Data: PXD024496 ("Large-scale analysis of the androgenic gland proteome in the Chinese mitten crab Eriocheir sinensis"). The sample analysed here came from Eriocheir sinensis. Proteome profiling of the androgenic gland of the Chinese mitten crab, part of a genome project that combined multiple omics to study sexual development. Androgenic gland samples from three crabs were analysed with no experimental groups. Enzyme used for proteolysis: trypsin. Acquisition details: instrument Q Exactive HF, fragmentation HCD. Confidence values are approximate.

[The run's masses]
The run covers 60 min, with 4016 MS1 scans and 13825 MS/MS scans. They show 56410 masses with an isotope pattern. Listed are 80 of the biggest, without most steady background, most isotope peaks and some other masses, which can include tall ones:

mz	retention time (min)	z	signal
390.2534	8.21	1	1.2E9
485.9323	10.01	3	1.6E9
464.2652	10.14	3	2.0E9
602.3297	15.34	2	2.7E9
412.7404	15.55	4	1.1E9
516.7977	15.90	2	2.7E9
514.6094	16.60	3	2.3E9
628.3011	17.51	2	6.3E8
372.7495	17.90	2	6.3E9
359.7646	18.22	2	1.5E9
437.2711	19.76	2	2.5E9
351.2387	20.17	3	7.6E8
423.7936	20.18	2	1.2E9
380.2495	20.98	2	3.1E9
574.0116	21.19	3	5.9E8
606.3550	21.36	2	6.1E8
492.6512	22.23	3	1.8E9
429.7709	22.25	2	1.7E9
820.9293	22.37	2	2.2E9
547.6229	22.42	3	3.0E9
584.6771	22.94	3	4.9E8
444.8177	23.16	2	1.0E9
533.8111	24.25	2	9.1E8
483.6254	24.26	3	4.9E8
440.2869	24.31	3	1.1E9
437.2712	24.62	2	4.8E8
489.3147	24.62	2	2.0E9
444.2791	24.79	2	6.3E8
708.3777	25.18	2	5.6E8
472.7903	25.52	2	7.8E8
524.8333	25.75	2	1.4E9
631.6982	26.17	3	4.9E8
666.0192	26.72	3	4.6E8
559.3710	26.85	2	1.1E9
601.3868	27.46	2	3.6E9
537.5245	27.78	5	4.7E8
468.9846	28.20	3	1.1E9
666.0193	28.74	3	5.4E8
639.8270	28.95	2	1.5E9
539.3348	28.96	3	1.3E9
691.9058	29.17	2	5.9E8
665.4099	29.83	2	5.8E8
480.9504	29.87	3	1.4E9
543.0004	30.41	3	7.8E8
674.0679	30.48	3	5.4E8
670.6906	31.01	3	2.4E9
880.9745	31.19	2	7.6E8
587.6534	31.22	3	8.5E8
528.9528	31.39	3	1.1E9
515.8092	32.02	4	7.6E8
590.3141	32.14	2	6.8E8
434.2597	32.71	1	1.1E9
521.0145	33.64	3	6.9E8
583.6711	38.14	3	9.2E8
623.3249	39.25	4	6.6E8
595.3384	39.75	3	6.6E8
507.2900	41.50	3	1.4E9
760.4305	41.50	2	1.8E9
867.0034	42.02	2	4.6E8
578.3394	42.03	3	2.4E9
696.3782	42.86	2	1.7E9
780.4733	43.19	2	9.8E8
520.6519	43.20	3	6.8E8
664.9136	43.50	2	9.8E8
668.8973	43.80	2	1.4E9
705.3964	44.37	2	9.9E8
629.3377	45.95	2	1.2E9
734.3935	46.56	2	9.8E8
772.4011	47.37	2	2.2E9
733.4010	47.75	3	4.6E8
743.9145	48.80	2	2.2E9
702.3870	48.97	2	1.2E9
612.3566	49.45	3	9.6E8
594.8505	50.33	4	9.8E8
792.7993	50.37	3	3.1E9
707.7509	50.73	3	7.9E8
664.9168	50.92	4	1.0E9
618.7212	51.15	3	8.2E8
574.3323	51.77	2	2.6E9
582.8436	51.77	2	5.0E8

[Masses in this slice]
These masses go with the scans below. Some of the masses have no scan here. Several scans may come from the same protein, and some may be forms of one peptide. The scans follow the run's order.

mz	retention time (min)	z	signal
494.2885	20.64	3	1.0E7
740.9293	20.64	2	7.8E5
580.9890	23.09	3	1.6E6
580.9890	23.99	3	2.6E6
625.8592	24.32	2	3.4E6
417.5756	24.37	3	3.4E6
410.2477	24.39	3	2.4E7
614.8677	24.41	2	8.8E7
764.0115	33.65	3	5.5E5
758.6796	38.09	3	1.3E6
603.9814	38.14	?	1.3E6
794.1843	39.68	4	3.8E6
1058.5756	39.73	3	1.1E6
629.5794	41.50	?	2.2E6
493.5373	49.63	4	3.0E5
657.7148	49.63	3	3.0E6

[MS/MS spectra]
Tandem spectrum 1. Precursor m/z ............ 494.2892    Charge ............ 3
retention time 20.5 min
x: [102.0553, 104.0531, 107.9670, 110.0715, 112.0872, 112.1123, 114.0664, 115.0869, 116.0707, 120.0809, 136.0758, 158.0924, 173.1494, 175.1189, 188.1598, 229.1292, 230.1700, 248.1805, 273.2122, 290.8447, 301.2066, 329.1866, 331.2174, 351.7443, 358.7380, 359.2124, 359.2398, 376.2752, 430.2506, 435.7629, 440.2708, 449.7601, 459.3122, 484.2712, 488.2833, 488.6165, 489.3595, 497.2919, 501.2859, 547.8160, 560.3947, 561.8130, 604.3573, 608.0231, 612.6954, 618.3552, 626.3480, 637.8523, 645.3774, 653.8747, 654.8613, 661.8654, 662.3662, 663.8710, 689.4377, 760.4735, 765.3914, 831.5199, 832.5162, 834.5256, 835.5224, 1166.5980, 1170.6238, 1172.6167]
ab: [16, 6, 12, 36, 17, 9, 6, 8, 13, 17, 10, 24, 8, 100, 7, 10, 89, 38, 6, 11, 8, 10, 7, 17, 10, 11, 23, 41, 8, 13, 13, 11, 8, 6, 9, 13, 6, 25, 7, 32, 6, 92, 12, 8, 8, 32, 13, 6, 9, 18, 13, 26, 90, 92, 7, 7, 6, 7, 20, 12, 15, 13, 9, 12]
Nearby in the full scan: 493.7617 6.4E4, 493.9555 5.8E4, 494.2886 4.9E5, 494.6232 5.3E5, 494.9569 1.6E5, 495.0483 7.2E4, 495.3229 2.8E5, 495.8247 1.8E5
Rank 1: (+229.16)-EK(+229.16)YNELAR
Probability: 0.99
Protein: E2 ubiquitin-conjugating enzyme (F5ANJ1, Eriocheir sinensis)
Peak assignments:
ion	m/z
immonium E	102.0553
immonium R-NH3	112.0872
immonium Y	136.0758
y_1-NH3	158.0924
y_1	175.1189
y_2-NH3	229.1292
tag ion	230.1700
a_1	331.2174
b_2++	358.7380
b_1	359.2124
y_3	359.2398
b_3++	440.2708
y_4	488.2833
precursor-NH3+++	488.6165
b_4++	497.2919
b_5++	561.8130
b_6++	618.3552
b_7++	653.8747
y_6	765.3914

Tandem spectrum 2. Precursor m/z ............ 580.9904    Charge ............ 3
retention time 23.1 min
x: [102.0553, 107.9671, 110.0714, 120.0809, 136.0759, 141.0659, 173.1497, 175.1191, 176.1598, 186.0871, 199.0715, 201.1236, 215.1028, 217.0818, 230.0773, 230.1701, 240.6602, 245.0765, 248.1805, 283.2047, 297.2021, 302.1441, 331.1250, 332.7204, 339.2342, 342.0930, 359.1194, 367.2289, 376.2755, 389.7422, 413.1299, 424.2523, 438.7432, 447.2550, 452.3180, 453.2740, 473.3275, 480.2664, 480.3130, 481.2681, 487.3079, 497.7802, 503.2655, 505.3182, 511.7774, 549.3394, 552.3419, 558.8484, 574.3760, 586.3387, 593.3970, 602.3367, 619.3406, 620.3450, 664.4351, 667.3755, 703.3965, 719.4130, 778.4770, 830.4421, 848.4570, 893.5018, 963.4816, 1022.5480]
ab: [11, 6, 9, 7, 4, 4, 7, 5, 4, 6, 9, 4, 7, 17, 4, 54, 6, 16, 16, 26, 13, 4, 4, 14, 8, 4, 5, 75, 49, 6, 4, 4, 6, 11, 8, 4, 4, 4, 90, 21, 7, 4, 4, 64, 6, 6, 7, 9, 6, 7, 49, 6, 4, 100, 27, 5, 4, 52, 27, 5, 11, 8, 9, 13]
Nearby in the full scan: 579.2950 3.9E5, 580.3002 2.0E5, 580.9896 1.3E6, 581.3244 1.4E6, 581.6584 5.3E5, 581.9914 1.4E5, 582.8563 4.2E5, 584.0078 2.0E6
Rank 1: (+229.16)-HIIANN(+0.98)EVDEK(+229.16)
Probability: 0.99
Protein: Histone H1 (A0A0K0Q063, Eriocheir sinensis)
Peak assignments:
ion	m/z
immonium E	102.0553
immonium H	110.0714
AN internal	186.0871
VD internal	215.1028
N(+0.98)E-CO internal	217.0818
NN(+0.98) internal	230.0773
tag ion	230.1701
b_2++	240.6602
N(+0.98)E internal	245.0765
b_3++	297.2021
b_4++	332.7204
a_1	339.2342
NN(+0.98)E internal	359.1194
b_1	367.2289
y_1	376.2755
b_5++	389.7422
b_6-NH3++	438.7432
b_6++	447.2550
a_2	452.3180
b_2	480.3130
y_2-H2O	487.3079
b_7-NH3++	503.2655
y_2	505.3182
b_7++	511.7774
b_3	593.3970
y_3-H2O	602.3367
y_3	620.3450
b_4	664.4351
y_4	719.4130
b_5	778.4770
y_5-H2O	830.4421
y_5	848.4570
b_6	893.5018
y_6	963.4816
b_7	1022.5480

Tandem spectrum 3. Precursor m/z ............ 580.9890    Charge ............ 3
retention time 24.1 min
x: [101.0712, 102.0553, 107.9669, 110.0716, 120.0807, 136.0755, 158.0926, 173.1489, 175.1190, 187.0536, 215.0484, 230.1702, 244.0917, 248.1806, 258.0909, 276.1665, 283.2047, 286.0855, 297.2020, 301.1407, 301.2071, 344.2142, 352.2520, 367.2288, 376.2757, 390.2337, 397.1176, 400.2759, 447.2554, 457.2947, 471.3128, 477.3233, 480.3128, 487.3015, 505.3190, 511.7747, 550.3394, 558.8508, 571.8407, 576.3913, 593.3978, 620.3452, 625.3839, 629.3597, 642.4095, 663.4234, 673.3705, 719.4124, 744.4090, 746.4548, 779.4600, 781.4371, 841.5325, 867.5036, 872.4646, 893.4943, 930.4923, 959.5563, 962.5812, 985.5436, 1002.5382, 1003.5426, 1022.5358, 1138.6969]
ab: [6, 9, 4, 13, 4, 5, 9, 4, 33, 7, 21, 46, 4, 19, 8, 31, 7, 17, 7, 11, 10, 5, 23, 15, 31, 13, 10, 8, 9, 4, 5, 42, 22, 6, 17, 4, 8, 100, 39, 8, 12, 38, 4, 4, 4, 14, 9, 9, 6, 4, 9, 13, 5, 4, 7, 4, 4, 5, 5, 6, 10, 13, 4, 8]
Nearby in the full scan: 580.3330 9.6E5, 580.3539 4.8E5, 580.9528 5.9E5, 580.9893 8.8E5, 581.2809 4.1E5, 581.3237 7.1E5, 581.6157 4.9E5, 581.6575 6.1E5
Same precursor as scan 2. A modification may sit on another residue here, which would move the fragments between the two sites. Shared peaks include scan 2's b_3, b_3++, b_6++, b_7++, y_1, y_2, y_3 and y_4.
Rank 1: (+229.16)-HIIAN(+0.98)NEVDEK(+229.16)
Probability: 0.98
Protein: Histone H1 (A0A0K0Q063, Eriocheir sinensis)
Peak assignments:
ion	m/z
immonium E	102.0553
immonium H	110.0716
tag ion	230.1702
b_3++	297.2020
b_1	367.2288
y_1	376.2757
b_5++	390.2337
b_6++	447.2554
b_2	480.3128
y_2	505.3190
b_7++	511.7747
b_3	593.3978
y_3	620.3452
y_4	719.4124
b_5	779.4600

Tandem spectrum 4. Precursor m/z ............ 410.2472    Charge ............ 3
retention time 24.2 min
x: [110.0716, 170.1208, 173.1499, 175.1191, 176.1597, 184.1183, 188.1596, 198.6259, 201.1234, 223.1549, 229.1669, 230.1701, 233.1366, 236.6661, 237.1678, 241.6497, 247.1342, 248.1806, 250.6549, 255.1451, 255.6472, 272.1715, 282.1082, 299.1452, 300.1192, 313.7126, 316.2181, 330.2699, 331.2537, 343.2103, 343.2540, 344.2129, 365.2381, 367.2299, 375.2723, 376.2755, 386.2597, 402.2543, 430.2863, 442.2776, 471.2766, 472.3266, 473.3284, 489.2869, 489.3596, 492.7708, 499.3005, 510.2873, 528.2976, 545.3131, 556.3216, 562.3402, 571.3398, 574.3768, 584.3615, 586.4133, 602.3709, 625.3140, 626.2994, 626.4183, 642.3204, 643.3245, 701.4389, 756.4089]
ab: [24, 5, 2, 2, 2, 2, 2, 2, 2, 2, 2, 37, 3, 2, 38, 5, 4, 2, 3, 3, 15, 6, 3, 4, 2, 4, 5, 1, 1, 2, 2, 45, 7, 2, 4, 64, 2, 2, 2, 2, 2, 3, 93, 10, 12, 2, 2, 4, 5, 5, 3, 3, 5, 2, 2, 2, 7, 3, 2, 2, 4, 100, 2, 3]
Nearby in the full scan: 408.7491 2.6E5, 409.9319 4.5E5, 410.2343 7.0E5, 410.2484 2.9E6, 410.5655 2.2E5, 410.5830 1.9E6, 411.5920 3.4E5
Rank 1: (+229.16)-NPSDLPK(+229.16)
Probability: 0.95
Protein: Elongation factor 2 (EF2, I0CF14, Eriocheir sinensis)
Peak assignments:
ion	m/z
tag ion	230.1701
y_2++	237.1678
PSD-H2O internal	282.1082
PSD internal	300.1192
a_1	316.2181
b_1	344.2129
y_1	376.2755
y_2	473.3284
b_3-H2O	510.2873
b_3	528.2976
y_3	586.4133
b_4-H2O	625.3140
b_4-NH3	626.2994
b_4	643.3245
y_4	701.4389
b_5	756.4089

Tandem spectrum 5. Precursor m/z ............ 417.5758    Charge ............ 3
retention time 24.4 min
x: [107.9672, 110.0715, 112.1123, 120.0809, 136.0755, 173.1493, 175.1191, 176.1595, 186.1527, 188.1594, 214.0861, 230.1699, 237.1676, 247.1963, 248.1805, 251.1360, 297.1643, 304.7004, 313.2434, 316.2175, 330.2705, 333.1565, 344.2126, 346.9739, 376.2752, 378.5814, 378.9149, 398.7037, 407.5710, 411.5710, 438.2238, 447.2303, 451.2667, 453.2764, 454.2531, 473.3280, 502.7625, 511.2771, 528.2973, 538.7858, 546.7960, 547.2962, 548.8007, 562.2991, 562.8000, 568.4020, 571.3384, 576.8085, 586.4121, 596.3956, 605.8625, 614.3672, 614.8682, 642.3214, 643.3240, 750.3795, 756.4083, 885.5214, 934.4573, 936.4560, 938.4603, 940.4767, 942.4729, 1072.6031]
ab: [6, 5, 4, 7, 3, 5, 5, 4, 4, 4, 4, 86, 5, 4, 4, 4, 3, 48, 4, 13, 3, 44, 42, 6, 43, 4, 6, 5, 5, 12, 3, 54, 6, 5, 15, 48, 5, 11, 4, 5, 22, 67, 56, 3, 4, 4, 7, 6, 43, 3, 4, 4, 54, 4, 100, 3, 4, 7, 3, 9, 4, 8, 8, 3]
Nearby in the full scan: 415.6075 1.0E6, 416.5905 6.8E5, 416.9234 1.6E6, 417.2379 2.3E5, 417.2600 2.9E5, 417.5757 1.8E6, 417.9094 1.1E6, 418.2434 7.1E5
Relative to scan 4, the neutral mass is about 21.99 Da heavier. The peaks in common include that scan's b_1, b_3, y_1, y_2, y_2++ and y_3.
Rank 1: (+229.16)-NPSDLPK(+229.16), carrying a sodium ion in place of a proton (+21.982 Da) at an undetermined site
Probability: 0.90
Protein: Elongation factor 2 (EF2, I0CF14, Eriocheir sinensis)
Peak assignments:
ion	m/z
tag ion	230.1699
y_2++	237.1676
a_1	316.2175
b_1	344.2126
y_1	376.2752
precursor-H2O+++	411.5710
y_6++	454.2531
y_2	473.3280
b_3	528.2973
y_3-H2O	568.4020
y_3	586.4121

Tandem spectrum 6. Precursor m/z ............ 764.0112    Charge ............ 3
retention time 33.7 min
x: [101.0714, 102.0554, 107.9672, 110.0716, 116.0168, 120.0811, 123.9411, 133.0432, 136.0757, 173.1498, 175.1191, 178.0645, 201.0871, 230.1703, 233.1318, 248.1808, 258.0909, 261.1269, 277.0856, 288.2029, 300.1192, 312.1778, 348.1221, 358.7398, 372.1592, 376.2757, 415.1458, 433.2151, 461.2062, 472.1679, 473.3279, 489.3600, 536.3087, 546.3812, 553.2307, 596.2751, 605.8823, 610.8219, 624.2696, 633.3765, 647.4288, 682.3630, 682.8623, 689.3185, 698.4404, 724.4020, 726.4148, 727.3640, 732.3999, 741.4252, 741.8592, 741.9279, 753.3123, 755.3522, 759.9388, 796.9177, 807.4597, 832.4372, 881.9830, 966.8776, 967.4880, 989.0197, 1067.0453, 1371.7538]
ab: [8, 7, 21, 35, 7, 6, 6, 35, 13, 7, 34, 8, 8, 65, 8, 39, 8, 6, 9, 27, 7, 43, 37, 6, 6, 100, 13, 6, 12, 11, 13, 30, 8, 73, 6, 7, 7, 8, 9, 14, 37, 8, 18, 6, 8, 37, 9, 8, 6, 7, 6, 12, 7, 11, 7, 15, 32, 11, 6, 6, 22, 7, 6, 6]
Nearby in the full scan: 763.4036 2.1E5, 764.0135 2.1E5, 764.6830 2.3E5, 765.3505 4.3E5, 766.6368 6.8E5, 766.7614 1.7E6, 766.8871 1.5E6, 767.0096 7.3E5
Rank 1: AEM(+15.99)LYEGPSDDVC(+57.02)C(+57.02)TGIK(+229.16)
Probability: 0.99
Protein: Elongation factor 2 (EF2, I0CF14, Eriocheir sinensis)
Peak assignments:
ion	m/z
immonium E	102.0554
immonium C(cam)	133.0432
immonium Y	136.0757
b_2	201.0871
tag ion	230.1703
PSD internal	300.1192
b_3	348.1221
y_1	376.2757
PSDD internal	415.1458
b_4	461.2062
y_2	489.3600
y_3	546.3812
EM(+15.99)LY internal	553.2307
a_5	596.2751
b_5	624.2696
y_4	647.4288
b_6-CH4SO	689.3185
b_6	753.3123
y_5	807.4597
y_6	967.4880

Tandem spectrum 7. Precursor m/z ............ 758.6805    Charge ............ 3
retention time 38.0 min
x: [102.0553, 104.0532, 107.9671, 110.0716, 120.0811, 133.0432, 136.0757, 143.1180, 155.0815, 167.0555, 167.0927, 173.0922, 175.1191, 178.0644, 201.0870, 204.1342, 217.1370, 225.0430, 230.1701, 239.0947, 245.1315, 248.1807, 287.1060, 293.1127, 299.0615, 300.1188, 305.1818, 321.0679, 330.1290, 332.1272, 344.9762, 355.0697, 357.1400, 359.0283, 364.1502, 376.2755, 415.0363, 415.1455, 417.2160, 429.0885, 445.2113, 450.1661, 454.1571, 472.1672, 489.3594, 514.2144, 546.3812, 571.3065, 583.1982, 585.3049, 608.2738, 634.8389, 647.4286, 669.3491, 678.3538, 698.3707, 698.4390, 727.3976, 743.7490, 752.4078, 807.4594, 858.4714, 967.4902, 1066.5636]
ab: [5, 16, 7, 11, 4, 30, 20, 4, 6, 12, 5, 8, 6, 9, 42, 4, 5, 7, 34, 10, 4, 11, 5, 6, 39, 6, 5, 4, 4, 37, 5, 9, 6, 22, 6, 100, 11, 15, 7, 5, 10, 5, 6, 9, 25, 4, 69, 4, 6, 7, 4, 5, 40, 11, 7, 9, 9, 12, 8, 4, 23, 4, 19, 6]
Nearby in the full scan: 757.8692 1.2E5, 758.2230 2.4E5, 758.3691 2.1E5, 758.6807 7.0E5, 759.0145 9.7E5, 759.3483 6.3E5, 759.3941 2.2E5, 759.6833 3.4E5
Against scan 6, the neutral mass is about 15.99 Da lighter. Shared peaks include that scan's b_2, y_1, y_2, y_3, y_4, y_5 and y_6. Shifted by that mass: scan 6's b_3 to 332.1272, b_4 to 445.2113, b_5 to 608.2738.
Rank 1: AEMLYEGPSDDVC(+57.02)C(+57.02)TGIK(+229.16)
Probability: 0.99
Protein: Elongation factor 2 (EF2, I0CF14, Eriocheir sinensis)
Peak assignments:
ion	m/z
immonium E	102.0553
immonium M	104.0532
immonium C(cam)	133.0432
immonium Y	136.0757
GP internal	155.0815
a_2	173.0922
b_2	201.0870
ML-CO internal	217.1370
tag ion	230.1701
ML internal	245.1315
YE internal	293.1127
PSD internal	300.1188
C(+57.02)C(+57.02) internal	321.0679
DDV internal	330.1290
b_3	332.1272
GPSD internal	357.1400
y_1	376.2755
PSDD internal	415.1455
a_4	417.2160
b_4	445.2113
y_2	489.3594
PSDDV internal	514.2144
y_3	546.3812
b_5	608.2738
y_4	647.4286
y_5	807.4594
y_6	967.4902
y_7	1066.5636

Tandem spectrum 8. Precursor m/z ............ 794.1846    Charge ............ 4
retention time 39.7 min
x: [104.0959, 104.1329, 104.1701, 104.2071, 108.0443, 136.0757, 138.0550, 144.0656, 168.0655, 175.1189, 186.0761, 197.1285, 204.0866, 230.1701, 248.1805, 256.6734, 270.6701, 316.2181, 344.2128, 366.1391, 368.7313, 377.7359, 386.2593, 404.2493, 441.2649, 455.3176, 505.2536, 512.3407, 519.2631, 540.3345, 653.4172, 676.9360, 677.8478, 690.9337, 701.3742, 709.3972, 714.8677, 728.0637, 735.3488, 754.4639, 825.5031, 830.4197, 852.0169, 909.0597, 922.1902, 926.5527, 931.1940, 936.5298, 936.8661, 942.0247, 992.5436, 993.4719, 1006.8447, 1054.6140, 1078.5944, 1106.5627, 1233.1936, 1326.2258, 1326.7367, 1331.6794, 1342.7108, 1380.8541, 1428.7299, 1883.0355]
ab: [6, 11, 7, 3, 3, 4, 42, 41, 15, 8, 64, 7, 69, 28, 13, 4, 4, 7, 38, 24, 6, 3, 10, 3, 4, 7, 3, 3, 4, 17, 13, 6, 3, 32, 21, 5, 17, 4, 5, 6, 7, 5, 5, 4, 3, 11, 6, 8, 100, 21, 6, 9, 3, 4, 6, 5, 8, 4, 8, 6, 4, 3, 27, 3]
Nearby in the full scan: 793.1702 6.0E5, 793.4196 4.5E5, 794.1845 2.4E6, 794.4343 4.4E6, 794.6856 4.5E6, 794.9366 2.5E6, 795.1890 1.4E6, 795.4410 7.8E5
Rank 1: (+229.16)-NPVITATPK(+229.16)PPQIYEPVC(+57.02)GIR with O-linked sugar of composition HexNAc1Hex1 (+365.132 Da) (unlocalised)
Probability: 0.90
Protein: Prophenoloxidase-activating factor (PPAF, D1G5I3, Eriocheir sinensis)
Peak assignments:
ion	m/z
immonium Y	136.0757
ox HexNAc fragment	138.0550
ox HexNAc fragment	144.0656
ox HexNAc-2H2O	168.0655
y_1	175.1189
ox HexNAc-H2O	186.0761
PV internal	197.1285
ox HexNAc	204.0866
tag ion	230.1701
a_1	316.2181
b_1	344.2128
ox HexHexNAc	366.1391
b_2	441.2649
PK(+229.16) internal	455.3176
y_4	505.2536
a_3	512.3407
b_3	540.3345
b_4	653.4172
b_9++	690.9337
y_6	701.3742
y_12++	714.8677
b_5	754.4639
b_6	825.5031
y_7	830.4197
b_12++	852.0169
b_7	926.5527
Y0+++	936.8661
y_14++	942.0247
y_15++	992.5436
y_8	993.4719
b_15++	1054.6140
y_17++	1078.5944
y_9	1106.5627
y_20++	1233.1936
y_11	1331.6794
b_9	1380.8541
y_12	1428.7299
y_14	1883.0355

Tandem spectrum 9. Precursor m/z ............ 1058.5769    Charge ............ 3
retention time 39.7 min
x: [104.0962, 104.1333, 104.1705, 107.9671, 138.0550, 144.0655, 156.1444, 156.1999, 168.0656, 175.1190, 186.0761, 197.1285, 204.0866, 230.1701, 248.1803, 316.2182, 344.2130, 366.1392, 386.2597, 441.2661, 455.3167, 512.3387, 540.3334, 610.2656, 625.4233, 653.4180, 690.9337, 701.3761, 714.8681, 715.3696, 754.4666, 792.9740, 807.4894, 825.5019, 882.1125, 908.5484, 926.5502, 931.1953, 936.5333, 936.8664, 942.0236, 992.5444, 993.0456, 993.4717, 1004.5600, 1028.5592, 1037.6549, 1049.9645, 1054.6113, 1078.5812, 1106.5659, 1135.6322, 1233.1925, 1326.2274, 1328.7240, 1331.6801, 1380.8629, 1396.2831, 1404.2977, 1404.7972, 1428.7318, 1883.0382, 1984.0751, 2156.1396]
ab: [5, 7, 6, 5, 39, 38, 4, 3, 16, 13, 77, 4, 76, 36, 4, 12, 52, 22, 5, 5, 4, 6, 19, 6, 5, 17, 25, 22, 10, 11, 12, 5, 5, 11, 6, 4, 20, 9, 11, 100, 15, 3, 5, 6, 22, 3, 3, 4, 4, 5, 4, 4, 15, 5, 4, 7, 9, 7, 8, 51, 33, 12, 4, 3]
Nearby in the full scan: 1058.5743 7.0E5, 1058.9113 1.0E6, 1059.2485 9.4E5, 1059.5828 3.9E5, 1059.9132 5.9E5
Rank 1: (+229.16)-NPVITATPK(+229.16)PPQIYEPVC(+57.02)GIR, carrying O-linked sugar of composition HexNAc1Hex1 (+365.132 Da) at an undetermined site
Probability: 0.90
Protein: Prophenoloxidase-activating factor (PPAF, D1G5I3, Eriocheir sinensis)
Peak assignments:
ion	m/z
ox HexNAc fragment	138.0550
ox HexNAc fragment	144.0655
ox HexNAc-2H2O	168.0656
y_1	175.1190
ox HexNAc-H2O	186.0761
PV internal	197.1285
ox HexNAc	204.0866
tag ion	230.1701
a_1	316.2182
b_1	344.2130
ox HexHexNAc	366.1392
b_2	441.2661
PK(+229.16) internal	455.3167
a_3	512.3387
b_3	540.3334
a_4	625.4233
b_4	653.4180
b_9++	690.9337
y_6	701.3761
y_12++	714.8681
y_12++ 13C	715.3696
b_5	754.4666
b_6-H2O	807.4894
b_6	825.5019
b_7	926.5502
Y0+++	936.8664
y_14++	942.0236
y_15++	992.5444
y_15++ 13C	993.0456
Y1+++	1004.5600
b_15++	1054.6113
y_17++	1078.5812
y_9	1106.5659
y_20++	1233.1925
y_11	1331.6801
b_9	1380.8629
Y0++	1404.7972
y_12	1428.7318
y_14	1883.0382
y_15	1984.0751

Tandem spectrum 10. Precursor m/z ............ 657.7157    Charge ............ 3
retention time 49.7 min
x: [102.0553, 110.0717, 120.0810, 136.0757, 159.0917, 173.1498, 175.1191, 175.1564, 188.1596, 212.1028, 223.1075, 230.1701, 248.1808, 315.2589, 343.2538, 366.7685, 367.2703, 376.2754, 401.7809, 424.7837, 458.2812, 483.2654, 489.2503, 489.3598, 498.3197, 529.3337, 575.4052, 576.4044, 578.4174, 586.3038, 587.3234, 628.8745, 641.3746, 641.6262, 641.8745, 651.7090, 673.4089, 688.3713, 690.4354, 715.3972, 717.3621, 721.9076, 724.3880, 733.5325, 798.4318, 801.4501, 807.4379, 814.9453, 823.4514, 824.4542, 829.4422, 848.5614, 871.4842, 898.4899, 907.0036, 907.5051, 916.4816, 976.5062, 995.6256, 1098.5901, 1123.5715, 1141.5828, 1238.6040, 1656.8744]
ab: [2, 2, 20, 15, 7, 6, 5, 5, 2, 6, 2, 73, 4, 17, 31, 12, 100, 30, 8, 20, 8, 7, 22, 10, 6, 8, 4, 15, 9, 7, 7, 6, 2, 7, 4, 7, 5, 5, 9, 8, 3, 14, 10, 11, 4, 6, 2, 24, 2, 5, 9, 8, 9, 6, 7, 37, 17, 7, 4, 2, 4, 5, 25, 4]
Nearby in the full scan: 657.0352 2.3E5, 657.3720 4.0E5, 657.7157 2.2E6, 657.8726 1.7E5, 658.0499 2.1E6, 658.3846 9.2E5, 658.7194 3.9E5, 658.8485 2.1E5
Rank 1: (+229.16)-LWGENFFN(+0.98)K(+229.16)K(+229.16)
Probability: 0.99
Protein: Elongation factor 2 (EF2, I0CF14, Eriocheir sinensis)
Peak assignments:
ion	m/z
immonium E	102.0553
immonium F	120.0810
immonium W	159.0917
tag ion	230.1701
a_1	315.2589
b_1	343.2538
y_2++	367.2703
y_1	376.2754
y_3++	424.7837
y_4++	498.3197
b_2	529.3337
y_6++	628.8745
precursor-H2O+++	651.7090
b_4	715.3972
y_8++	721.9076
y_2	733.5325
b_9++	798.4318
a_5	801.4501
y_9++	814.9453
b_5	829.4422
y_3	848.5614
b_6	976.5062
y_4	995.6256
b_7	1123.5715
b_8	1238.6040

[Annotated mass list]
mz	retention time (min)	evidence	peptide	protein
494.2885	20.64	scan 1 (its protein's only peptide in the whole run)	(+229.16)-EK(+229.16)YNELAR	E2 ubiquitin-conjugating enzyme (F5ANJ1) (rests on one peptide)
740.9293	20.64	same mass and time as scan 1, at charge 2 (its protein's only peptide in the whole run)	(+229.16)-EK(+229.16)YNELAR	E2 ubiquitin-conjugating enzyme (F5ANJ1) (rests on one peptide)
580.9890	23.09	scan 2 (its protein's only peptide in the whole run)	(+229.16)-HIIANN(+0.98)EVDEK(+229.16)	Histone H1 (A0A0K0Q063) (rests on one peptide)
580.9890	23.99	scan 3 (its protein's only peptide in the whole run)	(+229.16)-HIIAN(+0.98)NEVDEK(+229.16)	Histone H1 (A0A0K0Q063) (rests on one peptide)
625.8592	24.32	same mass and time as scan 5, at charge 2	(+229.16)-NPSDLPK(+229.16) plus a sodium ion in place of a proton (+21.982 Da), site not determined	EF2
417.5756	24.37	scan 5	(+229.16)-NPSDLPK(+229.16) + a sodium ion in place of a proton (+21.982 Da) (site open)	EF2
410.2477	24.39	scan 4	(+229.16)-NPSDLPK(+229.16)	EF2
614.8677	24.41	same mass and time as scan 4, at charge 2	(+229.16)-NPSDLPK(+229.16)	EF2
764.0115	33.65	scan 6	AEM(+15.99)LYEGPSDDVC(+57.02)C(+57.02)TGIK(+229.16)	EF2
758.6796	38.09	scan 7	AEMLYEGPSDDVC(+57.02)C(+57.02)TGIK(+229.16)	EF2
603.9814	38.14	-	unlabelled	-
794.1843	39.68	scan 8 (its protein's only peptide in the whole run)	(+229.16)-NPVITATPK(+229.16)PPQIYEPVC(+57.02)GIR + O-linked sugar of composition HexNAc1Hex1 (+365.132 Da) (site open)	PPAF (rests on one peptide)
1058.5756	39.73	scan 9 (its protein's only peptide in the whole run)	(+229.16)-NPVITATPK(+229.16)PPQIYEPVC(+57.02)GIR and O-linked sugar of composition HexNAc1Hex1 (+365.132 Da), position not fixed by the fragments	PPAF (rests on one peptide)
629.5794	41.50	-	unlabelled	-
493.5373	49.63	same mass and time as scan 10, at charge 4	(+229.16)-LWGENFFN(+0.98)K(+229.16)K(+229.16)	EF2
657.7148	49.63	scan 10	(+229.16)-LWGENFFN(+0.98)K(+229.16)K(+229.16)	EF2

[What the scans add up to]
- Scans 4, 5, 6, 7 and 10: 3 peptides of Elongation factor 2 (EF2, I0CF14, Eriocheir sinensis). These scans cover residues 250-259, 355-372 and 499-505 of its 846 residues.